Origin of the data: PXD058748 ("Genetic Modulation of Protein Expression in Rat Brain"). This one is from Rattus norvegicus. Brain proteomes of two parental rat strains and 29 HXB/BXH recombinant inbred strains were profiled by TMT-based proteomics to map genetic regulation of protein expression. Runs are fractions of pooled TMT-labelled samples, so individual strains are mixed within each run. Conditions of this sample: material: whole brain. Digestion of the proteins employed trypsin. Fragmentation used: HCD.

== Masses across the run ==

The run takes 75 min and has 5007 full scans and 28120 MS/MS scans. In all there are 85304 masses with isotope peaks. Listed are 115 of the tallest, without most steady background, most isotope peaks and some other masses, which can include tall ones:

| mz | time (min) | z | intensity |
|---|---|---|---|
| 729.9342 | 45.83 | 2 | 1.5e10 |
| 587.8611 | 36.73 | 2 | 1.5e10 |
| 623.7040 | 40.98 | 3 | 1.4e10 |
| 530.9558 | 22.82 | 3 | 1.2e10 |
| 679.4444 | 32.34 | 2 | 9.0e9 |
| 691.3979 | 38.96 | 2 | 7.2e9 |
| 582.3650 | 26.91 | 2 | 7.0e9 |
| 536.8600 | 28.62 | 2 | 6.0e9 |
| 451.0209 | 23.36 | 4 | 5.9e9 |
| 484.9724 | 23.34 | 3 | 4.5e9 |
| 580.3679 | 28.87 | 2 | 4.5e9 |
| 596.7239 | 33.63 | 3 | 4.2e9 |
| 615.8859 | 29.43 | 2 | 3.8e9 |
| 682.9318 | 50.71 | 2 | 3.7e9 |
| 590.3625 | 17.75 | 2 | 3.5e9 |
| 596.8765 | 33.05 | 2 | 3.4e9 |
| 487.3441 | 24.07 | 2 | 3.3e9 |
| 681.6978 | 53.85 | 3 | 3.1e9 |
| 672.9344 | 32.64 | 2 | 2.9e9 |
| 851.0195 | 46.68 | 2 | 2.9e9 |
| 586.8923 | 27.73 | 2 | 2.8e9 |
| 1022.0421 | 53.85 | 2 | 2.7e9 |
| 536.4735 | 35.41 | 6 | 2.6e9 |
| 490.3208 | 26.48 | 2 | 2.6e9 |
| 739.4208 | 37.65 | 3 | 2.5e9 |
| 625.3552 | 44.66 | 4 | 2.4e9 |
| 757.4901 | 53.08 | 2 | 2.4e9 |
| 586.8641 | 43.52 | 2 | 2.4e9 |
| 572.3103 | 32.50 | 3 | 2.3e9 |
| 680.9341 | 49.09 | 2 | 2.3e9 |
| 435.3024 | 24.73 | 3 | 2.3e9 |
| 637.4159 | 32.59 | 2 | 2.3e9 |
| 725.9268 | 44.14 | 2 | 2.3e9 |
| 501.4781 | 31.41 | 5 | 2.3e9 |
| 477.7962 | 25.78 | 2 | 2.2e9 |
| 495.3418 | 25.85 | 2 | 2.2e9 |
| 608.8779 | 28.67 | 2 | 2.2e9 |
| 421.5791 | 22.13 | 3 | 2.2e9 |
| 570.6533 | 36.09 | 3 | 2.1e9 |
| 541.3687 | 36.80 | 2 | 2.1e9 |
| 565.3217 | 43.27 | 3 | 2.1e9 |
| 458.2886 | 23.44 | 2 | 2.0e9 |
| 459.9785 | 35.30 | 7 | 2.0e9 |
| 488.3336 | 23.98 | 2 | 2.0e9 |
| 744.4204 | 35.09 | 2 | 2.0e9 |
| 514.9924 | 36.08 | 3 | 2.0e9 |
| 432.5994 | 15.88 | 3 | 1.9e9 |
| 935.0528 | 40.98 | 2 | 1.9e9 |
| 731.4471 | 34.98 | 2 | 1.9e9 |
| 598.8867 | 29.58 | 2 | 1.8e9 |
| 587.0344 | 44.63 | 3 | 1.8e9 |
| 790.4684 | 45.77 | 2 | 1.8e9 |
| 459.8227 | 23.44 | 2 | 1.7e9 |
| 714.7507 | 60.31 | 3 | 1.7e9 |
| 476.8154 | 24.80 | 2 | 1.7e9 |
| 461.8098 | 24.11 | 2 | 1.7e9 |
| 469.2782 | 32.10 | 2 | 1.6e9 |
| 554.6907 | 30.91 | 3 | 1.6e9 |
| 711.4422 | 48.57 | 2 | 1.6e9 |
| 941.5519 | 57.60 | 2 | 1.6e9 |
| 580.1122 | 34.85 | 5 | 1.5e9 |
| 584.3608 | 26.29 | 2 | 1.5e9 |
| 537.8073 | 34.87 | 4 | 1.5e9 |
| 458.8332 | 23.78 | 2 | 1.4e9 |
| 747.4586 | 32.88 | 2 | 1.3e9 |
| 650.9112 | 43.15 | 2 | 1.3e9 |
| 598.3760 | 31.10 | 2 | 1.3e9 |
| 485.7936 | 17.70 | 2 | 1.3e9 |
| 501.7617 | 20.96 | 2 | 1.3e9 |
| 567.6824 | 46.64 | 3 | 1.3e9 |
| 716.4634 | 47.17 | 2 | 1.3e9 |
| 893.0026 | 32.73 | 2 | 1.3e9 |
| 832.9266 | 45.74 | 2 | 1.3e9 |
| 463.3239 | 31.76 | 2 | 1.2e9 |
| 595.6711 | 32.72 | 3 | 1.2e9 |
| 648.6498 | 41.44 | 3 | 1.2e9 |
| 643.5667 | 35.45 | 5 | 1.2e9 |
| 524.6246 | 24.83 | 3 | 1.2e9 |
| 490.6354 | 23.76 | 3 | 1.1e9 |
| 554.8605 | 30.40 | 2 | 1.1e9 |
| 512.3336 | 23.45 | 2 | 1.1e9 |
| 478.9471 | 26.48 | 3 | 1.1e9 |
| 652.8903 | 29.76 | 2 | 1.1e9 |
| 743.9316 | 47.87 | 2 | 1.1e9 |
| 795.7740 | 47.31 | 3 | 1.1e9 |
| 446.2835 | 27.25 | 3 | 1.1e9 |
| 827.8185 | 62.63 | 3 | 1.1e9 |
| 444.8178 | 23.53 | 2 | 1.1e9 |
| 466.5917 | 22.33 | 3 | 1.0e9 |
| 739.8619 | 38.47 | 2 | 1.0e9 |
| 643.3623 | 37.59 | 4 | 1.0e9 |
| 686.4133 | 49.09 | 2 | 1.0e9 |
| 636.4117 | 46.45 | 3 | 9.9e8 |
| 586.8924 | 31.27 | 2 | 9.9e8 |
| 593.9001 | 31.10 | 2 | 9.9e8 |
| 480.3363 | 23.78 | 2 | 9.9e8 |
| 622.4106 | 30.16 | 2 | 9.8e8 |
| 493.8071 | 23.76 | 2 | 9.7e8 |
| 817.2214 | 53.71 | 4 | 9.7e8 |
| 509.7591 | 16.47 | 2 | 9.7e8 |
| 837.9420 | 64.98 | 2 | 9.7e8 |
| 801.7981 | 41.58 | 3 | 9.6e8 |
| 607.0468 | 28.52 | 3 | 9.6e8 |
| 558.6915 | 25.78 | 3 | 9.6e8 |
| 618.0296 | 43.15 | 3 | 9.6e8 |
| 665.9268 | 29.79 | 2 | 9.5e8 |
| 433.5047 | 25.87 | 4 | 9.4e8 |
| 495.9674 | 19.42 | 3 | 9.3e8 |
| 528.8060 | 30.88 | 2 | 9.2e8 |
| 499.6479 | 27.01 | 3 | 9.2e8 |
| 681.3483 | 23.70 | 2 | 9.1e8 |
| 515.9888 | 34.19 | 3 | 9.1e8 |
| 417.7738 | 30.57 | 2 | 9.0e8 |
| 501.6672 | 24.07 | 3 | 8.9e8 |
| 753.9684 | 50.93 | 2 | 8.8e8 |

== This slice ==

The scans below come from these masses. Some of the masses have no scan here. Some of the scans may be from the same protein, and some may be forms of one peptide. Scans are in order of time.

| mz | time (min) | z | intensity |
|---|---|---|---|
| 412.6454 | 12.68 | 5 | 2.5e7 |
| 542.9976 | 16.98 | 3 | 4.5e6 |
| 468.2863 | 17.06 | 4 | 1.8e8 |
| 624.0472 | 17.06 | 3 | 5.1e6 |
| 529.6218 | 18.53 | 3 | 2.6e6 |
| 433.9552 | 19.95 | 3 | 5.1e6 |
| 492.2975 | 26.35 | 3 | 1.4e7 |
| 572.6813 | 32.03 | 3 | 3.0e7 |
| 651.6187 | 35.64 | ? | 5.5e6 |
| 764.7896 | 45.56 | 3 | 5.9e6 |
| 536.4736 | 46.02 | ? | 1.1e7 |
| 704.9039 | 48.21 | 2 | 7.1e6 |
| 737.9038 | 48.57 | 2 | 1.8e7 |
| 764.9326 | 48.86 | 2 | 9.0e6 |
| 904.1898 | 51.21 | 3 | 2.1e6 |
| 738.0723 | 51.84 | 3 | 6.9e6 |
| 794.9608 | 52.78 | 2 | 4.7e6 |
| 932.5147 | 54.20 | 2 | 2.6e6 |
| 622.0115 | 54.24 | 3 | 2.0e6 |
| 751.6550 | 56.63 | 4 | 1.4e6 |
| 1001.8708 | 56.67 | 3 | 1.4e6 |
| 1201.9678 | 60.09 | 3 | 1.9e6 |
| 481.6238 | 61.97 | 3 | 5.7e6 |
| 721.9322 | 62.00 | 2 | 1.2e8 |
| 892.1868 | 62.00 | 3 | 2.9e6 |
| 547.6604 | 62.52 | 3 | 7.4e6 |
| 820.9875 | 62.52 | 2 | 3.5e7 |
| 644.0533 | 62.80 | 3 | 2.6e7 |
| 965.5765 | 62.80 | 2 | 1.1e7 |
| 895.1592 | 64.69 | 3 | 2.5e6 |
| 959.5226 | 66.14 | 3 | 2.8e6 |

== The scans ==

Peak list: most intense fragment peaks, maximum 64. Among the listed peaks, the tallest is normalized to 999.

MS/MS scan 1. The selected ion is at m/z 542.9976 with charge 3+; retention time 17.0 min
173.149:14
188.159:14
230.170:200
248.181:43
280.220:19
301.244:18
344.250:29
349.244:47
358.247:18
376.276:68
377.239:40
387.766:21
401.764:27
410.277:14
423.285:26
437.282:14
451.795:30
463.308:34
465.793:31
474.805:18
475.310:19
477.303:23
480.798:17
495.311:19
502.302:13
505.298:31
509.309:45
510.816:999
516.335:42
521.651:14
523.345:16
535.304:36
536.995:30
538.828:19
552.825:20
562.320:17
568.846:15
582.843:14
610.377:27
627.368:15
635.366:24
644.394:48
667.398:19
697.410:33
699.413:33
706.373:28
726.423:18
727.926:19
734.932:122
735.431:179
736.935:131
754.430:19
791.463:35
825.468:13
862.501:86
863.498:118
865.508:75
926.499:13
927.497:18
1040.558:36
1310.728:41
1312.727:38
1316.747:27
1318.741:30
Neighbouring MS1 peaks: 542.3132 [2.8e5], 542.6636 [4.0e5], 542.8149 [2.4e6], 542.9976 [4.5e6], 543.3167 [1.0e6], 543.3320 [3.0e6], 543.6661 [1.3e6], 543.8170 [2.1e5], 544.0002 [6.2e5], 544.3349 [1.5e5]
Ranking:
1. (+229.16)-K(+229.16)GASQSFSK(+229.16) [strong]
From: Kinesin-like protein KIF21B (Kif21b, F1M5N7)
Ion assignments: 376.276 -> y1; 463.308 -> y2; 610.377 -> y3; 697.410 -> y4; 825.468 -> y5; 1040.558 -> y8; 358.247 -> b3^2+; 401.764 -> b4^2+; 465.793 -> b5^2+; 509.309 -> b6^2+; 582.843 -> b7^2+; 349.244 -> b3-18^2+; 536.995 -> precursor-18^3+; 230.170 -> whole tag

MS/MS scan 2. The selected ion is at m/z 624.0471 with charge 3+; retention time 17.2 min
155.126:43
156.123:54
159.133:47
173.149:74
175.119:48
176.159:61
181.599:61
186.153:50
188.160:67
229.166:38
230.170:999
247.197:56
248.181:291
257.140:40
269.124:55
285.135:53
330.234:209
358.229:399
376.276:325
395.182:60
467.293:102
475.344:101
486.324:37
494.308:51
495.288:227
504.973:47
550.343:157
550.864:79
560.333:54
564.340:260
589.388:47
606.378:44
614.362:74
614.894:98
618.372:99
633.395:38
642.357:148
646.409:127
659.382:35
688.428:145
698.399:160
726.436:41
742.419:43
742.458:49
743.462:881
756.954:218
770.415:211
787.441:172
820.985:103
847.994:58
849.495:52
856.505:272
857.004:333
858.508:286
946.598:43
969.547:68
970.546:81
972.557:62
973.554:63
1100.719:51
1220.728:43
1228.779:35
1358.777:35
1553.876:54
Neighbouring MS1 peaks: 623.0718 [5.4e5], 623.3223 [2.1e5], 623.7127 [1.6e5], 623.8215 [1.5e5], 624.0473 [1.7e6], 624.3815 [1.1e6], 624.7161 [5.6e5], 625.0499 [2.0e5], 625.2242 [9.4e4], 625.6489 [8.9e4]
Ranking:
1. (+229.16)-QHFQK(+229.16)PGNVK(+229.16) [very strong]
From: MICOS complex subunit (Apoo, M0R7V3)
Ion assignments: 376.276 -> y1; 475.344 -> y2; 589.388 -> y3; 646.409 -> y4; 743.462 -> y5; 1100.719 -> y6; 550.864 -> y6^2+; 1228.779 -> y7; 614.894 -> y7^2+; 688.428 -> y8^2+; 756.954 -> y9^2+; 504.973 -> y9^3+; 358.229 -> b1; 495.288 -> b2; 642.357 -> b3; 770.415 -> b4; 564.340 -> b5^2+; 698.399 -> b8^2+; 726.436 -> y5-17; 606.378 -> y7-17^2+; 330.234 -> a1; 467.293 -> a2; 614.362 -> a3; 742.419 -> a4; 618.372 -> precursor-17^3+; 257.140 -> int(HF-28); 269.124 -> int(PGN); 285.135 -> int(HF); 486.324 -> int(QK(+229.16)); 633.395 -> int(FQK(+229.16)); 230.170 -> whole tag

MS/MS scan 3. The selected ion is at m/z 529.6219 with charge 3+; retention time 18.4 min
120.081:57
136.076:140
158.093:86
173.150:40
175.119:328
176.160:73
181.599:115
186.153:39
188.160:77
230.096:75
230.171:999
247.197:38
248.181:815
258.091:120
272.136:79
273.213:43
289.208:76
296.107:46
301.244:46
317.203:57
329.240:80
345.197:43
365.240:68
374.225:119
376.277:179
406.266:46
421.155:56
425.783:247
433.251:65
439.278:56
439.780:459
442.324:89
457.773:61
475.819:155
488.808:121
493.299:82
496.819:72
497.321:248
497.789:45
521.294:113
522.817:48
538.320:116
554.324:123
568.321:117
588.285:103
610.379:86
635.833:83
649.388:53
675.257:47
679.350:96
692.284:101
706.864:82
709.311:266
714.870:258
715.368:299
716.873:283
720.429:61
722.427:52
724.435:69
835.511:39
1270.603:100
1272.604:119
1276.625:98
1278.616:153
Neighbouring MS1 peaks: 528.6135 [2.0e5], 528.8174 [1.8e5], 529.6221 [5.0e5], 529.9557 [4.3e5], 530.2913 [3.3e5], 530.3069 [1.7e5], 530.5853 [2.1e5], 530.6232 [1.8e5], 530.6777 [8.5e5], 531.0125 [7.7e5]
Ranking:
1. (+229.16)-SGFK(+229.16)PC(+57.02)YNR [very strong]
From: LDL receptor related protein 1B (Lrp1b, F1M443)
Ion assignments: 175.119 -> y1; 709.311 -> y5; 635.833 -> y8^2+; 317.203 -> b1; 374.225 -> b2; 521.294 -> b3; 439.780 -> b4^2+; 568.321 -> b6^2+; 158.093 -> y1-17; 272.136 -> y2-17; 692.284 -> y5-17; 289.208 -> a1; 493.299 -> a3; 421.155 -> int(PC(+57.02)Y); 120.081 -> imm F; 136.076 -> imm Y; 230.171 -> whole tag

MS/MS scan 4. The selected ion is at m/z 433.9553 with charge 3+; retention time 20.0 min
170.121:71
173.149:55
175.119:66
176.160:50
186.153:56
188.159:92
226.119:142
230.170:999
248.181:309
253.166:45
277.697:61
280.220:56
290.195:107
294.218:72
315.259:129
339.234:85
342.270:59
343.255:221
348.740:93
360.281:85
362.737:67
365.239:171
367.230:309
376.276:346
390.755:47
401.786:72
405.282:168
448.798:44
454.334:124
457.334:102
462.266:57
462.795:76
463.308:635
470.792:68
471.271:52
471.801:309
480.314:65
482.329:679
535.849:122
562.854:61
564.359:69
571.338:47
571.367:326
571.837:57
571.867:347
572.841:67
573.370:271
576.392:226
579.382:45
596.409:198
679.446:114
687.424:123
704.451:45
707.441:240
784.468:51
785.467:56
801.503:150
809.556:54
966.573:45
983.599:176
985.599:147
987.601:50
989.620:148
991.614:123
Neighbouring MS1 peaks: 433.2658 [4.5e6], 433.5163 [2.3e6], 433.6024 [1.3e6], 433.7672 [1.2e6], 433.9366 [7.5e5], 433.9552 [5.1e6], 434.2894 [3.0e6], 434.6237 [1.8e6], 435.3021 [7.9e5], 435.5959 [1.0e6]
Ranking:
1. (+229.16)-IRPQLSK(+229.16) [very strong]
From: Kinesin-like protein KIF21B (Kif21b, F1M5N7)
Ion assignments: 376.276 -> y1; 463.308 -> y2; 576.392 -> y3; 704.451 -> y4; 801.503 -> y5; 343.255 -> b1; 596.409 -> b3; 362.737 -> b4^2+; 462.795 -> b6^2+; 687.424 -> y4-17; 470.792 -> y6-17^2+; 482.329 -> b2-17; 579.382 -> b3-17; 290.195 -> b3-17^2+; 707.441 -> b4-17; 315.259 -> a1; 230.170 -> whole tag

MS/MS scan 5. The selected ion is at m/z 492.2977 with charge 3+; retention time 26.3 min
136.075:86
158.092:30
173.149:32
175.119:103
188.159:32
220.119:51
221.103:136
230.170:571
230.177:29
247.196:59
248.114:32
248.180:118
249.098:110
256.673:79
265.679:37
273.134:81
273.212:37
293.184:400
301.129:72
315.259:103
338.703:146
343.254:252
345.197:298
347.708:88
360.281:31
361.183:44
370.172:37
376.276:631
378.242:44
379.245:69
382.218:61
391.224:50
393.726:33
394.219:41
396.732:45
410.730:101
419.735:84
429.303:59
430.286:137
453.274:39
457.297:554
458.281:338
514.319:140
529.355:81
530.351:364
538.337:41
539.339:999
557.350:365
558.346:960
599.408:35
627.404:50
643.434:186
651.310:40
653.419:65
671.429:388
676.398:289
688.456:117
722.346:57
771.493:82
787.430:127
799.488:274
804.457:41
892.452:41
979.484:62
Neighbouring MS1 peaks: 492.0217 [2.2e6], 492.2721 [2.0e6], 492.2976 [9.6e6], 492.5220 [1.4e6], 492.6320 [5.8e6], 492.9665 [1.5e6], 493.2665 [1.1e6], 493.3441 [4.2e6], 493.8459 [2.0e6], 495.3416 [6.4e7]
Ranking:
1. (+229.16)-LNTLQHYK(+229.16) [very strong]
From: Plexin-B1 (Plxnb1, D3ZDX5)
Ion assignments: 376.276 -> y1; 539.339 -> y2; 676.398 -> y3; 338.703 -> y3^2+; 804.457 -> y4; 343.254 -> b1; 457.297 -> b2; 558.346 -> b3; 671.429 -> b4; 799.488 -> b5; 787.430 -> y4-17; 394.219 -> y4-17^2+; 653.419 -> b4-18; 315.259 -> a1; 429.303 -> a2; 530.351 -> a3; 643.434 -> a4; 771.493 -> a5; 273.134 -> int(HY-28); 301.129 -> int(HY); 136.075 -> imm Y; 230.170 -> whole tag

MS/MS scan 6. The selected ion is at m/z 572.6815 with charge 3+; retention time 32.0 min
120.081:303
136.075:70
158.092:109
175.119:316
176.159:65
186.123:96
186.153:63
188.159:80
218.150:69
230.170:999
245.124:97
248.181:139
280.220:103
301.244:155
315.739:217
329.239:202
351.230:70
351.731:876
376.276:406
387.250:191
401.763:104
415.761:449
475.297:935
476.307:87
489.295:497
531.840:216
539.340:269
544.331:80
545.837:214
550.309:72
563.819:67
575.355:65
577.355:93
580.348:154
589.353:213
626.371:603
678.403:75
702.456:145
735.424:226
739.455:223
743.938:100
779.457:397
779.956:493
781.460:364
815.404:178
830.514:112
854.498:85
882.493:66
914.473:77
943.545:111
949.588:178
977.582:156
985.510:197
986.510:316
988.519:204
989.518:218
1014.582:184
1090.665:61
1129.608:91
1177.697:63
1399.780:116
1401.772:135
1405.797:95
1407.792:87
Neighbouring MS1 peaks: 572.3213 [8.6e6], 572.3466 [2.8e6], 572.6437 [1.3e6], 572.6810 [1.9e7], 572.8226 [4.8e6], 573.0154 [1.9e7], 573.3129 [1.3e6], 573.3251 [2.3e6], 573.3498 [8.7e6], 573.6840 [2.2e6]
Ranking:
1. (+229.16)-K(+229.16)DAGFLSYK(+229.16) [very strong]
From: Contactin associated protein 2 (Cntnap2, A0A8I6GH02)
Ion assignments: 376.276 -> y1; 539.340 -> y2; 626.371 -> y3; 739.455 -> y4; 943.545 -> y6; 1014.582 -> y7; 1129.608 -> y8; 702.456 -> b2; 351.731 -> b2^2+; 387.250 -> b3^2+; 830.514 -> b4; 415.761 -> b4^2+; 977.582 -> b5; 489.295 -> b5^2+; 1090.665 -> b6; 545.837 -> b6^2+; 1177.697 -> b7; 589.353 -> b7^2+; 580.348 -> b7-18^2+; 949.588 -> a5; 120.081 -> imm F; 136.075 -> imm Y; 230.170 -> whole tag

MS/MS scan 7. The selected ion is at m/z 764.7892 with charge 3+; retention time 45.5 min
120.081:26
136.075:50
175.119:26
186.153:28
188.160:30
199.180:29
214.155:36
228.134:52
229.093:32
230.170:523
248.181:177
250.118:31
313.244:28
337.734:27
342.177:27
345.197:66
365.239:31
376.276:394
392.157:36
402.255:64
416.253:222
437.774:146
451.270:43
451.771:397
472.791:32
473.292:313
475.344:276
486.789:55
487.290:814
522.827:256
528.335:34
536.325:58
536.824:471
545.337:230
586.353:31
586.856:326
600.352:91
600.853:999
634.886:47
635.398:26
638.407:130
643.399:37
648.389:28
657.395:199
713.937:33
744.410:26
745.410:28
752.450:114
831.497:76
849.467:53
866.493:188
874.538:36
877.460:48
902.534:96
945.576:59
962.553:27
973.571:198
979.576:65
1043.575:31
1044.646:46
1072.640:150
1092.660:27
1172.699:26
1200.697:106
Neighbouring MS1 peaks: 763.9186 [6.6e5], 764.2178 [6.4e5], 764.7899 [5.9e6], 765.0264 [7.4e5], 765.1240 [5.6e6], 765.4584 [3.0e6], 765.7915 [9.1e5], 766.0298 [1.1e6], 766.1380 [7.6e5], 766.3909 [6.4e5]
Ranking:
1. (+229.16)-DK(+229.16)EAAVQLINNYVK(+229.16) [very strong]
From: Serpin family A member 4 (Serpina4, A0ABK0LIE8)
Ion assignments: 376.276 -> y1; 475.344 -> y2; 638.407 -> y3; 752.450 -> y4; 866.493 -> y5; 979.576 -> y6; 1092.660 -> y7; 345.197 -> b1; 831.497 -> b3; 416.253 -> b3^2+; 902.534 -> b4; 451.771 -> b4^2+; 973.571 -> b5; 487.290 -> b5^2+; 1072.640 -> b6; 536.824 -> b6^2+; 1200.697 -> b7; 600.853 -> b7^2+; 657.395 -> b8^2+; 713.937 -> b9^2+; 849.467 -> y5-17; 962.553 -> y6-17; 648.389 -> b8-18^2+; 874.538 -> a4; 945.576 -> a5; 1044.646 -> a6; 1172.699 -> a7; 228.134 -> int(VQ); 229.093 -> int(NN); 342.177 -> int(INN); 392.157 -> int(NNY); 136.075 -> imm Y; 230.170 -> whole tag

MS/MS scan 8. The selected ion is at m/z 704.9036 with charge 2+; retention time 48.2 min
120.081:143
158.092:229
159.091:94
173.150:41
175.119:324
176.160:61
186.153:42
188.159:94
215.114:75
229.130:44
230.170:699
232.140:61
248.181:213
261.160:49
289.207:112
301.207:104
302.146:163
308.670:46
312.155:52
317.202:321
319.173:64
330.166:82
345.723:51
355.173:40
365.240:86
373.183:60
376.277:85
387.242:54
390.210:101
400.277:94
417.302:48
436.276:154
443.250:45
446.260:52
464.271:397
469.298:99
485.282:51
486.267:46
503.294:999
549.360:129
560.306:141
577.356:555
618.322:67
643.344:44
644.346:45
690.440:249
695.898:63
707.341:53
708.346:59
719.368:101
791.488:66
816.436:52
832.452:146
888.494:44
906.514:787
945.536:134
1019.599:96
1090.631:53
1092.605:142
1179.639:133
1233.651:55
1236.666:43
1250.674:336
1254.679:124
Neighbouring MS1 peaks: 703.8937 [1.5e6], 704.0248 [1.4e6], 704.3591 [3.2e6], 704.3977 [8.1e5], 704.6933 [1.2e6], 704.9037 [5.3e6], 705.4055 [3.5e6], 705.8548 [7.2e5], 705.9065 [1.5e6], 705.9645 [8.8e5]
Ranking:
1. (+229.16)-SFLLTDLASGR [very strong]
From: Leucine-rich repeat and fibronectin type-III domain-containing protein 3 (Lrfn3, B0BNK7)
Ion assignments: 175.119 -> y1; 232.140 -> y2; 319.173 -> y3; 390.210 -> y4; 503.294 -> y5; 618.322 -> y6; 719.368 -> y7; 832.452 -> y8; 945.536 -> y9; 1092.605 -> y10; 317.202 -> b1; 464.271 -> b2; 577.356 -> b3; 690.440 -> b4; 791.488 -> b5; 906.514 -> b6; 1019.599 -> b7; 1090.631 -> b8; 158.092 -> y1-17; 215.114 -> y2-17; 302.146 -> y3-17; 373.183 -> y4-17; 485.282 -> y5-18; 486.267 -> y5-17; 446.260 -> b2-18; 289.207 -> a1; 436.276 -> a2; 549.360 -> a3; 695.898 -> precursor-18^2+; 261.160 -> int(FL); 312.155 -> int(LTD-18); 330.166 -> int(LTD); 443.250 -> int(LLTD); 120.081 -> imm F; 230.170 -> whole tag

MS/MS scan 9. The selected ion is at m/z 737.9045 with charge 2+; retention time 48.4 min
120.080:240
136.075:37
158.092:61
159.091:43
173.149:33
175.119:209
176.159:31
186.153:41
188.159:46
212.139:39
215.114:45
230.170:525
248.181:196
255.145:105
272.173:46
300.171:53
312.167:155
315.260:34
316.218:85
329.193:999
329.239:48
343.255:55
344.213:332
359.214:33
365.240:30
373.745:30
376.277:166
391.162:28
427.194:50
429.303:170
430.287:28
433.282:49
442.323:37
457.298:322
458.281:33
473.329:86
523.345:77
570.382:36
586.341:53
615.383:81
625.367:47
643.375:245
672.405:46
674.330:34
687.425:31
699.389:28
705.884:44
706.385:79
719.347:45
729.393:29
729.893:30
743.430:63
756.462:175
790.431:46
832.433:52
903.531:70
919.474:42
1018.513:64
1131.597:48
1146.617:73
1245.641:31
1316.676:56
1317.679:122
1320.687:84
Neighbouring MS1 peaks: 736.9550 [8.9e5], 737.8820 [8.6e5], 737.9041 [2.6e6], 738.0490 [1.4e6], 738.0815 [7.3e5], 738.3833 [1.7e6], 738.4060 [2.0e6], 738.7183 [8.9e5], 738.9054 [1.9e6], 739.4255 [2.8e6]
Ranking:
1. (+229.16)-NLWLFQDGPR [very strong]
From: Plexin-B1 (Plxnb1, D3ZDX5)
Ion assignments: 175.119 -> y1; 272.173 -> y2; 329.193 -> y3; 719.347 -> y6; 832.433 -> y7; 1018.513 -> y8; 1131.597 -> y9; 344.213 -> b1; 457.298 -> b2; 643.375 -> b3; 756.462 -> b4; 903.531 -> b5; 1146.617 -> b7; 158.092 -> y1-17; 255.145 -> y2-17; 312.167 -> y3-17; 427.194 -> y4-17; 625.367 -> b3-18; 316.218 -> a1; 429.303 -> a2; 615.383 -> a3; 729.393 -> precursor-17^2+; 300.171 -> int(LW); 391.162 -> int(FQD); 120.080 -> imm F; 159.091 -> imm W; 230.170 -> whole tag; 729.893 -> precursor-17^2+ isotope

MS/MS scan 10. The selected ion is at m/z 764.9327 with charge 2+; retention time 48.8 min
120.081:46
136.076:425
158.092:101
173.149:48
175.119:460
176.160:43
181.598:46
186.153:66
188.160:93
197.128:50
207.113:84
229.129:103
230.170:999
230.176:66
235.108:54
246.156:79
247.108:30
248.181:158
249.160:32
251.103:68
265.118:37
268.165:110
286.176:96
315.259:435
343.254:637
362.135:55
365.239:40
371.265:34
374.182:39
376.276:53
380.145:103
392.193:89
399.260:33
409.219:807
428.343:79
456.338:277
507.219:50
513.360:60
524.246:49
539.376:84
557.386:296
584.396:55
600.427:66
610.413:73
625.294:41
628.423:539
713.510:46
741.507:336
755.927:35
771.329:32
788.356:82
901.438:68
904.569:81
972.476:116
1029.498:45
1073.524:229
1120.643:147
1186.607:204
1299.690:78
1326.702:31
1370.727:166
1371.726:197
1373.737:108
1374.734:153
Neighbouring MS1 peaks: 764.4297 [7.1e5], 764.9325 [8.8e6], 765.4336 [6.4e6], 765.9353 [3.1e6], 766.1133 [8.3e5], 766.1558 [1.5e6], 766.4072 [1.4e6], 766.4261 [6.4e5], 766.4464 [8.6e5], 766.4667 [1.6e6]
Ranking:
1. (+229.16)-LITAIYTDYAR [very strong]
From: WD repeat domain 11 (Wdr11, A0A8I6ACB1)
Ion assignments: 175.119 -> y1; 246.156 -> y2; 409.219 -> y3; 524.246 -> y4; 625.294 -> y5; 788.356 -> y6; 901.438 -> y7; 972.476 -> y8; 1073.524 -> y9; 1186.607 -> y10; 343.254 -> b1; 456.338 -> b2; 557.386 -> b3; 628.423 -> b4; 741.507 -> b5; 904.569 -> b6; 1120.643 -> b8; 158.092 -> y1-17; 229.129 -> y2-17; 392.193 -> y3-17; 507.219 -> y4-17; 771.329 -> y6-17; 539.376 -> b3-18; 610.413 -> b4-18; 315.259 -> a1; 428.343 -> a2; 600.427 -> a4; 713.510 -> a5; 755.927 -> precursor-18^2+; 207.113 -> int(YA-28); 235.108 -> int(YA); 247.108 -> int(YT-18); 265.118 -> int(YT); 268.165 -> int(ITA-18); 286.176 -> int(ITA); 362.135 -> int(YTD-18); 380.145 -> int(YTD); 399.260 -> int(ITAI); 136.076 -> imm Y; 230.170 -> whole tag

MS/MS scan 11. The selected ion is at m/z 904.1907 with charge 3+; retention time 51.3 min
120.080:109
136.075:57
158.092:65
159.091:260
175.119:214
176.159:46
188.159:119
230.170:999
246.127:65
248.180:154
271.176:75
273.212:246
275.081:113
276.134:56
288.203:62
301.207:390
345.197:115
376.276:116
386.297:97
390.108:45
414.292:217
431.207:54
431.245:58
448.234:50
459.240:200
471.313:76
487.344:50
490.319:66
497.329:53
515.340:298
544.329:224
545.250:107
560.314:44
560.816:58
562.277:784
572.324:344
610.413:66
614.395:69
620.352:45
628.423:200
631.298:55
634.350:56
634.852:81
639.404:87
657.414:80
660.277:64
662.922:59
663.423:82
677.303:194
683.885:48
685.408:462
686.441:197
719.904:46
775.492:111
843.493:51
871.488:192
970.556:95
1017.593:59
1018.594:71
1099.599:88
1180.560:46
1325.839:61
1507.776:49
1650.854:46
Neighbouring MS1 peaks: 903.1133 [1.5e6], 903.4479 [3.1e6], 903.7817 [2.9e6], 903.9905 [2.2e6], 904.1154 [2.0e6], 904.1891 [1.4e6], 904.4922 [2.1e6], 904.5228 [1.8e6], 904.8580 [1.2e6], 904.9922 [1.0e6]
Ranking:
1. (+229.16)-DNLLWVEWTPPSK(+229.16)PVNK(+229.16) [very strong]
From: Interleukin-6 receptor subunit beta (Il6st, P40190)
Ion assignments: 376.276 -> y1; 490.319 -> y2; 686.441 -> y4; 614.395 -> y7^2+; 662.922 -> y8^2+; 345.197 -> b1; 459.240 -> b2; 572.324 -> b3; 685.408 -> b4; 871.488 -> b5; 970.556 -> b6; 1099.599 -> b7; 431.245 -> a2; 544.329 -> a3; 657.414 -> a4; 843.493 -> a5; 639.404 -> int(PPSK(+229.16)); 159.091 -> imm W; 230.170 -> whole tag; 663.423 -> y8^2+ isotope

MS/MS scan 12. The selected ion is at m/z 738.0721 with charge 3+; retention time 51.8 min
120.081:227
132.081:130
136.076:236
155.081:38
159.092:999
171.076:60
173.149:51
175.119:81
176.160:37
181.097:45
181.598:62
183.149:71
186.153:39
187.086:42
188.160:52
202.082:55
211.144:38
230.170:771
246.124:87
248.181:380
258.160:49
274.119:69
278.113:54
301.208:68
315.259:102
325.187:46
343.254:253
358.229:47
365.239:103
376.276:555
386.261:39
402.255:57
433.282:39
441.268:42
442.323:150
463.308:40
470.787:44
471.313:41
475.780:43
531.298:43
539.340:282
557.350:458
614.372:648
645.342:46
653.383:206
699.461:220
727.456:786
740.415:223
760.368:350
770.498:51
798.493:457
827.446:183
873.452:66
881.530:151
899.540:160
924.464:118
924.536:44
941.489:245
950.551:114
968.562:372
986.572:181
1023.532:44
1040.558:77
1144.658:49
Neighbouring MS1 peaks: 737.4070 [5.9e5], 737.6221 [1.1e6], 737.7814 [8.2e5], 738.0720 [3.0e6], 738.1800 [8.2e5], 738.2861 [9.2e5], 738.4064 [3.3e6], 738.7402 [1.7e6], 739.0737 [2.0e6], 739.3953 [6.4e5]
Ranking:
1. (+229.16)-LVDGLATSWVNSSNYK(+229.16) [very strong]
From: Cytoplasmic linker associated protein 1 (Clasp1, F1LNQ9)
Ion assignments: 376.276 -> y1; 539.340 -> y2; 653.383 -> y3; 740.415 -> y4; 827.446 -> y5; 941.489 -> y6; 1040.558 -> y7; 343.254 -> b1; 442.323 -> b2; 557.350 -> b3; 614.372 -> b4; 727.456 -> b5; 798.493 -> b6; 899.540 -> b7; 986.572 -> b8; 924.464 -> y6-17; 1023.532 -> y7-17; 881.530 -> b7-18; 968.562 -> b8-18; 315.259 -> a1; 699.461 -> a5; 770.498 -> a6; 202.082 -> int(NS); 246.124 -> int(SW-28); 274.119 -> int(SW); 278.113 -> int(NY); 136.076 -> imm Y; 159.092 -> imm W; 230.170 -> whole tag

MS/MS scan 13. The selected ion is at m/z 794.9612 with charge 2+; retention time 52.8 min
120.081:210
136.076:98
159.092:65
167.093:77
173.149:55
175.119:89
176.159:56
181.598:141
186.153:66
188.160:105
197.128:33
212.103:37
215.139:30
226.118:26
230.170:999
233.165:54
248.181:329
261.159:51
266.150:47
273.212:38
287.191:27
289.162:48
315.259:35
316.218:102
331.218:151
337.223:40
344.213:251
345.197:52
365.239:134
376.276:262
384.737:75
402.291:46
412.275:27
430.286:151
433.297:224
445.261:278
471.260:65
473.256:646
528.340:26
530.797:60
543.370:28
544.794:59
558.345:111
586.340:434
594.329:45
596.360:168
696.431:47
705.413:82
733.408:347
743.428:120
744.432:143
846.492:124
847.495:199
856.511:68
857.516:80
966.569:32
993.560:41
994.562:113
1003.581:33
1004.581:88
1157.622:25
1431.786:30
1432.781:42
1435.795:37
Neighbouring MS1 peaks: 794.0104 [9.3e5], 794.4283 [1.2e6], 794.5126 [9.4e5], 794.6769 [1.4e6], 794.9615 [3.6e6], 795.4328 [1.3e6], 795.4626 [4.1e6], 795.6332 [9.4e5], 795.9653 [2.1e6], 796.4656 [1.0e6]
Ranking:
1. (+229.16)-NELFLFYGK(+229.16) [very strong]
From: LDL receptor related protein 1B (Lrp1b, F1M443)
Ion assignments: 376.276 -> y1; 433.297 -> y2; 596.360 -> y3; 743.428 -> y4; 856.511 -> y5; 1003.581 -> y6; 344.213 -> b1; 473.256 -> b2; 586.340 -> b3; 733.408 -> b4; 846.492 -> b5; 993.560 -> b6; 316.218 -> a1; 445.261 -> a2; 558.345 -> a3; 705.413 -> a4; 233.165 -> int(LF-28); 261.159 -> int(LF); 120.081 -> imm F; 136.076 -> imm Y; 230.170 -> whole tag

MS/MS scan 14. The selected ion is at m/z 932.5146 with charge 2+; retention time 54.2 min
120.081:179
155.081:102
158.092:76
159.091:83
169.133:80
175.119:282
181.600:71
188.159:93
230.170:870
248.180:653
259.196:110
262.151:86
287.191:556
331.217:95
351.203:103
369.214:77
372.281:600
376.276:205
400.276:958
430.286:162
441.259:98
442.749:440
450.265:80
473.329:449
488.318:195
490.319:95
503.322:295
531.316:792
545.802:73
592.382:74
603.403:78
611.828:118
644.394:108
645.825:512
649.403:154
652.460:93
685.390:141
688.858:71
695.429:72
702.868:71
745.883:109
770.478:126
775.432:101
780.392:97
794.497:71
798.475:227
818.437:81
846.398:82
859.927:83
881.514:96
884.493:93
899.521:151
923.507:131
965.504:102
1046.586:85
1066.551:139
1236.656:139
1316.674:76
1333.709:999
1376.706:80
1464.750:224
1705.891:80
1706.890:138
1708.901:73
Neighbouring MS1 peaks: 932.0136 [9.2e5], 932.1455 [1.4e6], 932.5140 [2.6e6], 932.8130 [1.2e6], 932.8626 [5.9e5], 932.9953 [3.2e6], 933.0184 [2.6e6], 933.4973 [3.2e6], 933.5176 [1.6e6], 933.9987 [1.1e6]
Ranking:
1. (+229.16)-GLMPGLTFSNELISR [very strong]
From: ribonucleoside-diphosphate reductase (Rrm2b, D4ADQ1)
Ion assignments: 175.119 -> y1; 262.151 -> y2; 488.318 -> y4; 818.437 -> y7; 965.504 -> y8; 1066.551 -> y9; 1236.656 -> y11; 1333.709 -> y12; 1464.750 -> y13; 287.191 -> b1; 400.276 -> b2; 531.316 -> b3; 685.390 -> b5; 798.475 -> b6; 899.521 -> b7; 1046.586 -> b8; 1376.706 -> b11; 158.092 -> y1-17; 1316.674 -> y12-17; 881.514 -> b7-18; 259.196 -> a1; 372.281 -> a2; 503.322 -> a3; 770.478 -> a6; 923.507 -> precursor-18^2+; 155.081 -> int(PG); 369.214 -> int(PGLT); 120.081 -> imm F; 230.170 -> whole tag

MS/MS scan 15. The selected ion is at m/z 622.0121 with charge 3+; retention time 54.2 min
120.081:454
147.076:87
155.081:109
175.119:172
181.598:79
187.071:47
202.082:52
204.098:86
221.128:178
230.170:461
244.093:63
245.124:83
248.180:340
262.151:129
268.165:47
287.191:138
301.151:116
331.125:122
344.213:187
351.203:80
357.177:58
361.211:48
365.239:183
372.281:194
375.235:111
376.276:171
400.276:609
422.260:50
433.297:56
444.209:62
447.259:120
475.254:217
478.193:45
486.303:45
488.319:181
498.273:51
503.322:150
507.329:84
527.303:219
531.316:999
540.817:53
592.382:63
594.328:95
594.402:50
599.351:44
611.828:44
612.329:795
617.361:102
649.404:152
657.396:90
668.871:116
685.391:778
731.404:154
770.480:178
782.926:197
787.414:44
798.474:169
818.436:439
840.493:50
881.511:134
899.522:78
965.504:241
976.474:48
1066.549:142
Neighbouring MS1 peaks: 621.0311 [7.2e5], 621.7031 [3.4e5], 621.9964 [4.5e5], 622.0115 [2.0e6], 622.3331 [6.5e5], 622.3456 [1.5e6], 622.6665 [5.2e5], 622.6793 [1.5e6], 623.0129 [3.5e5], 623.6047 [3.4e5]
Same neutral mass as scan 14, in a different charge state and at about the same time. Shared peaks include that scan's b6, b7, y1, y2, y4, y7, y8 and y9.
Ranking:
1. (+229.16)-GLMPGLTFSNELISR [very strong]
From: ribonucleoside-diphosphate reductase (Rrm2b, D4ADQ1)
Ion assignments: 175.119 -> y1; 262.151 -> y2; 375.235 -> y3; 488.319 -> y4; 617.361 -> y5; 731.404 -> y6; 818.436 -> y7; 965.504 -> y8; 1066.549 -> y9; 287.191 -> b1; 400.276 -> b2; 531.316 -> b3; 685.391 -> b5; 798.474 -> b6; 899.522 -> b7; 245.124 -> y2-17; 599.351 -> y5-18; 881.511 -> b7-18; 372.281 -> a2; 503.322 -> a3; 657.396 -> a5; 770.480 -> a6; 155.081 -> int(PG); 202.082 -> int(SN); 244.093 -> int(NE); 268.165 -> int(PGL); 331.125 -> int(SNE); 357.177 -> int(NEL); 444.209 -> int(SNEL); 478.193 -> int(FSNE); 120.081 -> imm F; 230.170 -> whole tag

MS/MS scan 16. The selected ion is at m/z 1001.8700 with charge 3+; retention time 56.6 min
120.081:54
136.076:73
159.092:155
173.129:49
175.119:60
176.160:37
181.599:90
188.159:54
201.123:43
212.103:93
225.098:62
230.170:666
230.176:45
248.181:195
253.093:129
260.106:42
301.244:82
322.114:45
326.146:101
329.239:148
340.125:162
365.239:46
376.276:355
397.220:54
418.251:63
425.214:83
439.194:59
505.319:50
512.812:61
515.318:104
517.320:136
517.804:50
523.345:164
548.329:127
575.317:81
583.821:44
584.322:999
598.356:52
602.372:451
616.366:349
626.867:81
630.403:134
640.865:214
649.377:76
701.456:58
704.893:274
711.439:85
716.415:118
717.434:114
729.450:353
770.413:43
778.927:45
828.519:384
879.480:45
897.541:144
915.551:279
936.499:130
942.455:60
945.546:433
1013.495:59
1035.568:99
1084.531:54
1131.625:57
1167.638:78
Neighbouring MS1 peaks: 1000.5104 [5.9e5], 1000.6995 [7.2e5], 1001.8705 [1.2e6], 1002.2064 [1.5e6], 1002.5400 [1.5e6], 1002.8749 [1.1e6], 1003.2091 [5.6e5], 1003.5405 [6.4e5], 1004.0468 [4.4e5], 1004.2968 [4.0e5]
Ranking:
1. (+229.16)-VWTIVSHDLQMQTTVVGYNPEK(+229.16) [very strong]
From: Contactin associated protein 2 (Cntnap2, A0A8I6GH02)
Ion assignments: 376.276 -> y1; 505.319 -> y2; 602.372 -> y3; 716.415 -> y4; 879.480 -> y5; 936.499 -> y6; 1035.568 -> y7; 329.239 -> b1; 515.318 -> b2; 616.366 -> b3; 729.450 -> b4; 828.519 -> b5; 915.551 -> b6; 1167.638 -> b8; 584.322 -> b8^2+; 640.865 -> b9^2+; 704.893 -> b10^2+; 770.413 -> b11^2+; 598.356 -> b3-18; 711.439 -> b4-18; 897.541 -> b6-18; 517.804 -> b7-18^2+; 575.317 -> b8-18^2+; 301.244 -> a1; 701.456 -> a4; 173.129 -> int(TV-28); 201.123 -> int(TV); 212.103 -> int(NP); 225.098 -> int(SH); 253.093 -> int(HD); 260.106 -> int(QM); 322.114 -> int(SHD-18); 340.125 -> int(SHD); 439.194 -> int(VSHD); 136.076 -> imm Y; 159.092 -> imm W; 230.170 -> whole tag
Probably mixed in: (+229.16)-STVLSLDWHPNNVLLAAGSC(+57.02)DFK(+229.16) (3+, m/z 1001.53): 418.251 -> b2; 517.320 -> b3; 523.345 -> y2; 630.403 -> b4; 717.434 -> b5; 942.455 -> y6; 945.546 -> b7; 1013.495 -> y7; 1084.531 -> y8; 1131.625 -> b8

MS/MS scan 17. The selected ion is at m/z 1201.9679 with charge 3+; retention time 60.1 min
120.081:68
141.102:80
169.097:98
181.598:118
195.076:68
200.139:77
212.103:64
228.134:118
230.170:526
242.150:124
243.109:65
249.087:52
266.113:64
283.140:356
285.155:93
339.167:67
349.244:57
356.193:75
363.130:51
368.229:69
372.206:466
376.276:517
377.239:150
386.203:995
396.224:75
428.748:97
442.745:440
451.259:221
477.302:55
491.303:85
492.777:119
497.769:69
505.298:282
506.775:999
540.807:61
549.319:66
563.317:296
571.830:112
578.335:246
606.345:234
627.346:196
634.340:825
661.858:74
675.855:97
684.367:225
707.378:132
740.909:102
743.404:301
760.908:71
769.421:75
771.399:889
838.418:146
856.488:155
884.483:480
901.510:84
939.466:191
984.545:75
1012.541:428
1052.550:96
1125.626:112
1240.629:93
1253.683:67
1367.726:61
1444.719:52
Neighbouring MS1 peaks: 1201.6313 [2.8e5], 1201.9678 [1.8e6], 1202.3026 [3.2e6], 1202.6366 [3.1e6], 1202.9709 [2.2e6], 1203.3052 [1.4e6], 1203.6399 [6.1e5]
Ranking:
1. (+229.16)-FQEHLQLQNLGINPANIGFSTLTMESDK(+229.16) [very strong]
From: Clathrin heavy chain 1 (Cltc, P11442)
Ion assignments: 376.276 -> y1; 491.303 -> y2; 578.335 -> y3; 707.378 -> y4; 838.418 -> y5; 939.466 -> y6; 1052.550 -> y7; 1240.629 -> y9; 1444.719 -> y11; 377.239 -> b1; 505.298 -> b2; 634.340 -> b3; 771.399 -> b4; 386.203 -> b4^2+; 884.483 -> b5; 442.745 -> b5^2+; 1012.541 -> b6; 506.775 -> b6^2+; 1125.626 -> b7; 563.317 -> b7^2+; 1253.683 -> b8; 627.346 -> b8^2+; 1367.726 -> b9; 684.367 -> b9^2+; 740.909 -> b10^2+; 769.421 -> b11^2+; 497.769 -> b6-18^2+; 675.855 -> b9-17^2+; 760.908 -> b11-17^2+; 349.244 -> a1; 477.302 -> a2; 606.345 -> a3; 743.404 -> a4; 856.488 -> a5; 984.545 -> a6; 141.102 -> int(PA-28); 169.097 -> int(PA); 200.139 -> int(NL-28); 212.103 -> int(NP); 228.134 -> int(NL); 242.150 -> int(LQ); 243.109 -> int(QN); 283.140 -> int(NPA); 285.155 -> int(NLG); 356.193 -> int(LQN); 396.224 -> int(INPA); 120.081 -> imm F; 230.170 -> whole tag

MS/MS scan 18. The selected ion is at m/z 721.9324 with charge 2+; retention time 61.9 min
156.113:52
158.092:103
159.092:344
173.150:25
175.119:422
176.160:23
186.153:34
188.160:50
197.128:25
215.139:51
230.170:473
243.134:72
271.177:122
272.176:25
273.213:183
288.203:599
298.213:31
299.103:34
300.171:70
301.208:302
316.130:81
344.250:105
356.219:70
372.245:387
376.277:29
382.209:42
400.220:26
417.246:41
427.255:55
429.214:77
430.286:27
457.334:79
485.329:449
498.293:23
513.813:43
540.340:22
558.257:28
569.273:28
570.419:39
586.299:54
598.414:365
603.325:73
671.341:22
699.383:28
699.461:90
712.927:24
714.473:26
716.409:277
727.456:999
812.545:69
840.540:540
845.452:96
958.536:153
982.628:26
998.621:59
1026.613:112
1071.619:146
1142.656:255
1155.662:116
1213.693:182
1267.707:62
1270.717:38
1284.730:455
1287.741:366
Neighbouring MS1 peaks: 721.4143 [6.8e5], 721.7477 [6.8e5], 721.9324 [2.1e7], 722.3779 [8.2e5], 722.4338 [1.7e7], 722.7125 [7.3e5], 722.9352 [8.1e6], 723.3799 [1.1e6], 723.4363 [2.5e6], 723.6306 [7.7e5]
Ranking:
1. (+229.16)-AALLELWELR [very strong]
From: Spectrin alpha chain, non-erythrocytic 1 (Sptan1, P16086)
Ion assignments: 175.119 -> y1; 288.203 -> y2; 417.246 -> y3; 603.325 -> y4; 716.409 -> y5; 845.452 -> y6; 958.536 -> y7; 1071.619 -> y8; 1142.656 -> y9; 301.208 -> b1; 372.245 -> b2; 485.329 -> b3; 598.414 -> b4; 727.456 -> b5; 840.540 -> b6; 1026.613 -> b7; 1155.662 -> b8; 158.092 -> y1-17; 271.177 -> y2-17; 400.220 -> y3-17; 586.299 -> y4-17; 699.383 -> y5-17; 273.213 -> a1; 344.250 -> a2; 457.334 -> a3; 570.419 -> a4; 699.461 -> a5; 812.545 -> a6; 998.621 -> a7; 712.927 -> precursor-18^2+; 215.139 -> int(LE-28); 243.134 -> int(LE); 272.176 -> int(LW-28); 298.213 -> int(ALL); 300.171 -> int(LW); 316.130 -> int(WE); 356.219 -> int(LLE); 427.255 -> int(ALLE); 429.214 -> int(ELW); 558.257 -> int(ELWE); 159.092 -> imm W; 230.170 -> whole tag

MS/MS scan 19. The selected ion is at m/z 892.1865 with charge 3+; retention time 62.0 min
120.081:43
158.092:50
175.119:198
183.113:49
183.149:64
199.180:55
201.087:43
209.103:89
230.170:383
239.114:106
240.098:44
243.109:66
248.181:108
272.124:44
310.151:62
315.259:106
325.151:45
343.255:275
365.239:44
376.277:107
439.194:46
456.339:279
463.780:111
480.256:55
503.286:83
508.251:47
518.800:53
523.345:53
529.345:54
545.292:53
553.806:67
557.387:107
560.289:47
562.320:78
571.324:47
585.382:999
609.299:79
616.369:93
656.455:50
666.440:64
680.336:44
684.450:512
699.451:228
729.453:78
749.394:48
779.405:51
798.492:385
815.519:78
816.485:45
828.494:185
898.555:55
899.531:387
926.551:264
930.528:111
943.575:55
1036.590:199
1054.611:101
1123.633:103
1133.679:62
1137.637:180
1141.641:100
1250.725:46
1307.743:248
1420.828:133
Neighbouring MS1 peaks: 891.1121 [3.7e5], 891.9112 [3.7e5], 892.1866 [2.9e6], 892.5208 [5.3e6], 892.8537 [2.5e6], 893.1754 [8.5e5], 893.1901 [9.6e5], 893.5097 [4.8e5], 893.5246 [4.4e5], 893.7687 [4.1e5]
Ranking:
1. (+229.16)-LLEVNQQSLLGLTHAEAVQLLR [very strong]
From: Scribble planar cell polarity protein (Scrib, A0ABK0LKA1)
Ion assignments: 175.119 -> y1; 529.345 -> y4; 699.451 -> y6; 828.494 -> y7; 899.531 -> y8; 1036.590 -> y9; 518.800 -> y9^2+; 1137.637 -> y10; 1250.725 -> y11; 1307.743 -> y12; 1420.828 -> y13; 343.255 -> b1; 456.339 -> b2; 585.382 -> b3; 684.450 -> b4; 798.492 -> b5; 926.551 -> b6; 1054.611 -> b7; 1141.641 -> b8; 158.092 -> y1-17; 930.528 -> y17-17^2+; 666.440 -> b4-18; 1123.633 -> b8-18; 315.259 -> a1; 557.387 -> a3; 656.455 -> a4; 898.555 -> a6; 201.087 -> int(AE); 209.103 -> int(HA); 239.114 -> int(TH); 243.109 -> int(NQ); 272.124 -> int(AEA); 310.151 -> int(THA); 439.194 -> int(THAE); 230.170 -> whole tag

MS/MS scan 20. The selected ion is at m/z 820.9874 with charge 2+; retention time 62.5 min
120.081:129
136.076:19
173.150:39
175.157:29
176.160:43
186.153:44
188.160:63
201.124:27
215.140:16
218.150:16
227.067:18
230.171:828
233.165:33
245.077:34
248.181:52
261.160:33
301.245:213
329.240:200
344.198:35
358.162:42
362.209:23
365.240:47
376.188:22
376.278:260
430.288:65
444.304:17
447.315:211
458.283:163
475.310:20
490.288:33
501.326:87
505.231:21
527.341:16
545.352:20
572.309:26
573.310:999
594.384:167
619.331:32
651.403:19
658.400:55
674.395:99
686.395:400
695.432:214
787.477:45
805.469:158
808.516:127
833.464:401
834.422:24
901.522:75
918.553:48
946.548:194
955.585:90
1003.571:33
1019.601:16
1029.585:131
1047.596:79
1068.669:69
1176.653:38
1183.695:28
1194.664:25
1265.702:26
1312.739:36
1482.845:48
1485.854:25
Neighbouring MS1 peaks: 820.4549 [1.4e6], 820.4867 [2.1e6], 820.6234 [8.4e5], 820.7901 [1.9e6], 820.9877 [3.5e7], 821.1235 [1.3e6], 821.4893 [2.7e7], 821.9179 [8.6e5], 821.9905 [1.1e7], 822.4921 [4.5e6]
Ranking:
1. (+229.16)-VEDLFLTFAK(+229.16) [very strong]
From: Spectrin alpha chain, non-erythrocytic 1 (Sptan1, P16086)
Ion assignments: 376.278 -> y1; 447.315 -> y2; 594.384 -> y3; 695.432 -> y4; 808.516 -> y5; 955.585 -> y6; 1068.669 -> y7; 1183.695 -> y8; 1312.739 -> y9; 329.240 -> b1; 458.283 -> b2; 573.310 -> b3; 686.395 -> b4; 833.464 -> b5; 946.548 -> b6; 1047.596 -> b7; 1194.664 -> b8; 1265.702 -> b9; 1029.585 -> b7-18; 1176.653 -> b8-18; 301.245 -> a1; 430.288 -> a2; 658.400 -> a4; 805.469 -> a5; 918.553 -> a6; 1019.601 -> a7; 215.140 -> int(LT); 227.067 -> int(ED-18); 233.165 -> int(LF-28); 245.077 -> int(ED); 261.160 -> int(LF); 344.198 -> int(FLT-18); 358.162 -> int(EDL); 362.209 -> int(FLT); 376.188 -> int(DLF); 505.231 -> int(EDLF); 120.081 -> imm F; 230.171 -> whole tag

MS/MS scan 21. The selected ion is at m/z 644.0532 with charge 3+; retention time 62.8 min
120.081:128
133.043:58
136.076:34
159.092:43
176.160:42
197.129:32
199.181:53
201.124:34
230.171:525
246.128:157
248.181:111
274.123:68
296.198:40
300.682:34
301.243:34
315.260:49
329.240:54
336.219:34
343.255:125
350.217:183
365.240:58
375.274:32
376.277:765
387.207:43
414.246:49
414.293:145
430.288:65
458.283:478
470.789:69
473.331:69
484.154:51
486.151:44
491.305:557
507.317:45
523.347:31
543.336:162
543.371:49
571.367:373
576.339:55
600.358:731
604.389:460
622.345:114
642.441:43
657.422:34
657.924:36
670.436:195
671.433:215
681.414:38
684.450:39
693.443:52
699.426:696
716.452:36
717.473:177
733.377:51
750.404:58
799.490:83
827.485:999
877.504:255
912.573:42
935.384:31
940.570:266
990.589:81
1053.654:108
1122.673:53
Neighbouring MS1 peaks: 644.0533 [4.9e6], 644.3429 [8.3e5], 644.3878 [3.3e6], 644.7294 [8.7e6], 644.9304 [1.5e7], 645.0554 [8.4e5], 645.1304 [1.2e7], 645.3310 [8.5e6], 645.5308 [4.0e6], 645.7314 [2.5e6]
Ranking:
1. (+229.16)-LAEGVQLLC(+57.02)LIDK(+229.16) [very strong]
From: WD repeat domain 11 (Wdr11, A0A8I6ACB1)
Ion assignments: 376.277 -> y1; 491.305 -> y2; 604.389 -> y3; 717.473 -> y4; 877.504 -> y5; 990.589 -> y6; 343.255 -> b1; 414.293 -> b2; 543.336 -> b3; 600.358 -> b4; 699.426 -> b5; 827.485 -> b6; 940.570 -> b7; 1053.654 -> b8; 681.414 -> b5-18; 315.260 -> a1; 671.433 -> a5; 799.490 -> a6; 912.573 -> a7; 246.128 -> int(LC(+57.02)-28); 274.123 -> int(LC(+57.02)); 387.207 -> int(LLC(+57.02)); 133.043 -> imm C(cam); 230.171 -> whole tag

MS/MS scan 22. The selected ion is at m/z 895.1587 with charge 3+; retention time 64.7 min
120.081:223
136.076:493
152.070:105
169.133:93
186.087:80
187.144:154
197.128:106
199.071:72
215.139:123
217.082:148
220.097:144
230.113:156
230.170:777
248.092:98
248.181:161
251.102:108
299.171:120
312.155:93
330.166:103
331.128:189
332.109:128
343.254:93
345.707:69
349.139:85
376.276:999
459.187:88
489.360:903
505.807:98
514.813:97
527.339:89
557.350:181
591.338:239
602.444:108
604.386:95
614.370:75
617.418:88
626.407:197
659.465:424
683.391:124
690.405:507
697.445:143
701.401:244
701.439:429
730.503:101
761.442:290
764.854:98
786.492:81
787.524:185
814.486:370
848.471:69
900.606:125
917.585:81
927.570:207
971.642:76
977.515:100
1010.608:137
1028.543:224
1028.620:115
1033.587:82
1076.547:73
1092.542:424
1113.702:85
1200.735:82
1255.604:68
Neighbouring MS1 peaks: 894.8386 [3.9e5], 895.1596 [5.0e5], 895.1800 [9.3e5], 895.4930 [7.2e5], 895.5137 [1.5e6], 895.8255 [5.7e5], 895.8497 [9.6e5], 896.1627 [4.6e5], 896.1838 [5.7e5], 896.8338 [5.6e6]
Ranking:
1. (+229.16)-M(+15.99)TLVASEDYGDTLAAIQGLLK(+229.16) [very strong]
From: Spectrin alpha chain, non-erythrocytic 1 (Sptan1, P16086)
Ion assignments: 376.276 -> y1; 489.360 -> y2; 602.444 -> y3; 659.465 -> y4; 787.524 -> y5; 900.606 -> y6; 971.642 -> y7; 591.338 -> b3; 690.405 -> b4; 761.442 -> b5; 848.471 -> b6; 977.515 -> b7; 1092.542 -> b8; 1255.604 -> b9; 527.339 -> b3-64; 626.407 -> b4-64; 697.445 -> b5-64; 1028.543 -> b8-64; 186.087 -> int(QG); 187.144 -> int(TL-28); 197.128 -> int(TL-18); 199.071 -> int(SE-18); 215.139 -> int(TL); 217.082 -> int(SE); 299.171 -> int(IQG); 312.155 -> int(DTL-18); 330.166 -> int(DTL); 332.109 -> int(SED); 136.076 -> imm Y; 230.170 -> whole tag

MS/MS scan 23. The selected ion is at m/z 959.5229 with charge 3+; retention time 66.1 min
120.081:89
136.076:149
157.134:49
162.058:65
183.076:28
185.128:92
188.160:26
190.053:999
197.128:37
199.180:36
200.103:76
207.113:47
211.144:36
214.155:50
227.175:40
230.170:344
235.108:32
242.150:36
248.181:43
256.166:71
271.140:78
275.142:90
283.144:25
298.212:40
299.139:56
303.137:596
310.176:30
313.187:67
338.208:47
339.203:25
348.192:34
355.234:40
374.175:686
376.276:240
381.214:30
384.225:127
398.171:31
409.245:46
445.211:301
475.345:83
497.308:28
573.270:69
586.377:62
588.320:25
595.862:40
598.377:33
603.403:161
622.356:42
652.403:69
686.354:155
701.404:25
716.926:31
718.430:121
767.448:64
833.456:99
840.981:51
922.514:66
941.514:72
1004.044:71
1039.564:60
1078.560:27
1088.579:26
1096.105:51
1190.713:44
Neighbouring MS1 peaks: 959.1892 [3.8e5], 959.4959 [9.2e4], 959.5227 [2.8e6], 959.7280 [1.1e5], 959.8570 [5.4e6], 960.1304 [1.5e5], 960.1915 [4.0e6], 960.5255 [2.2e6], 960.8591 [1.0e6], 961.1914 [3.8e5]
Ranking:
1. (+42.01)-M(+15.99)IAAQLLAYYFTELK(+229.16)DDQVK(+229.16) [very strong]
From: Hexokinase-1 (Hk1, P05708)
Ion assignments: 376.276 -> y1; 475.345 -> y2; 603.403 -> y3; 718.430 -> y4; 833.456 -> y5; 1190.713 -> y6; 595.862 -> y6^2+; 652.403 -> y7^2+; 716.926 -> y8^2+; 767.448 -> y9^2+; 840.981 -> y10^2+; 922.514 -> y11^2+; 1004.044 -> y12^2+; 1039.564 -> y13^2+; 1096.105 -> y14^2+; 190.053 -> b1; 303.137 -> b2; 374.175 -> b3; 445.211 -> b4; 573.270 -> b5; 686.354 -> b6; 586.377 -> y3-17; 701.404 -> y4-17; 310.176 -> b3-64; 381.214 -> b4-64; 622.356 -> b6-64; 162.058 -> a1; 275.142 -> a2; 157.134 -> int(IA-28); 185.128 -> int(IA); 199.180 -> int(LL-28); 200.103 -> int(AQ); 207.113 -> int(AY-28); 214.155 -> int(QL-28); 227.175 -> int(LL); 235.108 -> int(AY); 242.150 -> int(QL); 256.166 -> int(IAA); 271.140 -> int(AAQ); 298.212 -> int(LLA); 313.187 -> int(AQL); 348.192 -> int(LAY); 355.234 -> int(QLL); 384.225 -> int(IAAQ); 398.171 -> int(AYY); 588.320 -> int(K(+229.16)DD); 120.081 -> imm F; 136.076 -> imm Y; 230.170 -> whole tag

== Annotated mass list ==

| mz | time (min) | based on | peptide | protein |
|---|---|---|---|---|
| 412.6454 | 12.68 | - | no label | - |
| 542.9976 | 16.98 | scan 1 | (+229.16)-K(+229.16)GASQSFSK(+229.16) | Kif21b |
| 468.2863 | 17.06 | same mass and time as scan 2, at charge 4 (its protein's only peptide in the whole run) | (+229.16)-QHFQK(+229.16)PGNVK(+229.16) | Apoo (rests on one peptide) |
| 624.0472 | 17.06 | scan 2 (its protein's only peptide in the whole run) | (+229.16)-QHFQK(+229.16)PGNVK(+229.16) | Apoo (rests on one peptide) |
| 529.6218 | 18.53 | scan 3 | (+229.16)-SGFK(+229.16)PC(+57.02)YNR | Lrp1b |
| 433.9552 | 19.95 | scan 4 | (+229.16)-IRPQLSK(+229.16) | Kif21b |
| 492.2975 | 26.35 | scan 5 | (+229.16)-LNTLQHYK(+229.16) | Plxnb1 |
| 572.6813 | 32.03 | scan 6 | (+229.16)-K(+229.16)DAGFLSYK(+229.16) | Cntnap2 |
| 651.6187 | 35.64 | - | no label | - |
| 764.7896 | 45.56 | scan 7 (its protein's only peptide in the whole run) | (+229.16)-DK(+229.16)EAAVQLINNYVK(+229.16) | Serpina4 (rests on one peptide) |
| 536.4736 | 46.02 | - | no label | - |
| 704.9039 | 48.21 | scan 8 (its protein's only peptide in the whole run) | (+229.16)-SFLLTDLASGR | Lrfn3 (rests on one peptide) |
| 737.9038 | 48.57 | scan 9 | (+229.16)-NLWLFQDGPR | Plxnb1 |
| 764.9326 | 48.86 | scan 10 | (+229.16)-LITAIYTDYAR | Wdr11 |
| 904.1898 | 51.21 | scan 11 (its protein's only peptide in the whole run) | (+229.16)-DNLLWVEWTPPSK(+229.16)PVNK(+229.16) | Il6st (rests on one peptide) |
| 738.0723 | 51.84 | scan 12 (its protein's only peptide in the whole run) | (+229.16)-LVDGLATSWVNSSNYK(+229.16) | Clasp1 (rests on one peptide) |
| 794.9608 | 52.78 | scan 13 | (+229.16)-NELFLFYGK(+229.16) | Lrp1b |
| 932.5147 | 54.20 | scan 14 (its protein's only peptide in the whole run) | (+229.16)-GLMPGLTFSNELISR | Rrm2b (rests on one peptide) |
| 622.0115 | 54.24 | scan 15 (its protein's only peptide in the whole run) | (+229.16)-GLMPGLTFSNELISR | Rrm2b (rests on one peptide) |
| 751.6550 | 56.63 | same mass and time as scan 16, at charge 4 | (+229.16)-VWTIVSHDLQMQTTVVGYNPEK(+229.16) | Cntnap2 |
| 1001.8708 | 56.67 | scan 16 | (+229.16)-VWTIVSHDLQMQTTVVGYNPEK(+229.16) | Cntnap2 |
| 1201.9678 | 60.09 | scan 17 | (+229.16)-FQEHLQLQNLGINPANIGFSTLTMESDK(+229.16) | Cltc |
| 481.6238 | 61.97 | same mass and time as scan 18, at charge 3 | (+229.16)-AALLELWELR | Sptan1 |
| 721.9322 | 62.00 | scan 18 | (+229.16)-AALLELWELR | Sptan1 |
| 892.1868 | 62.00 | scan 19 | (+229.16)-LLEVNQQSLLGLTHAEAVQLLR | Scrib |
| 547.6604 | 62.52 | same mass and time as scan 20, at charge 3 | (+229.16)-VEDLFLTFAK(+229.16) | Sptan1 |
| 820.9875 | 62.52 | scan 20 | (+229.16)-VEDLFLTFAK(+229.16) | Sptan1 |
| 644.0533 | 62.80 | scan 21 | (+229.16)-LAEGVQLLC(+57.02)LIDK(+229.16) | Wdr11 |
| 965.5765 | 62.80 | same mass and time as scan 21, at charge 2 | (+229.16)-LAEGVQLLC(+57.02)LIDK(+229.16) | Wdr11 |
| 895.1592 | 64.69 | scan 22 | (+229.16)-M(+15.99)TLVASEDYGDTLAAIQGLLK(+229.16) | Sptan1 |
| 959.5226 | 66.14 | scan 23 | (+42.01)-M(+15.99)IAAQLLAYYFTELK(+229.16)DDQVK(+229.16) | Hk1 |

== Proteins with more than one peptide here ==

- Scans 1 and 4: 2 peptides of Kinesin-like protein KIF21B (Kif21b, F1M5N7). These scans cover residues 15-21 and 898-906 of its 1634 residues.
- Scans 3 and 13: 2 peptides of LDL receptor related protein 1B (Lrp1b, F1M443). These scans cover residues 198-206 and 2231-2239 of its 4243 residues.
- Scans 5 and 9: 2 peptides of Plexin-B1 (Plxnb1, D3ZDX5). These scans cover residues 937-946 and 1819-1826 of its 2121 residues.
- Scans 6 and 16: 2 peptides of Contactin associated protein 2 (Cntnap2, A0A8I6GH02). These scans cover residues 636-657 and 754-762 of its 1332 residues.
- Scans 10 and 21: 2 peptides of WD repeat domain 11 (Wdr11, A0A8I6ACB1). These scans cover residues 1063-1075 and 1175-1185 of its 1224 residues.
- Scans 18, 20 and 22: 3 peptides of Spectrin alpha chain, non-erythrocytic 1 (Sptan1, P16086). These scans cover residues 450-459, 1890-1910 and 2089-2098 of its 2472 residues.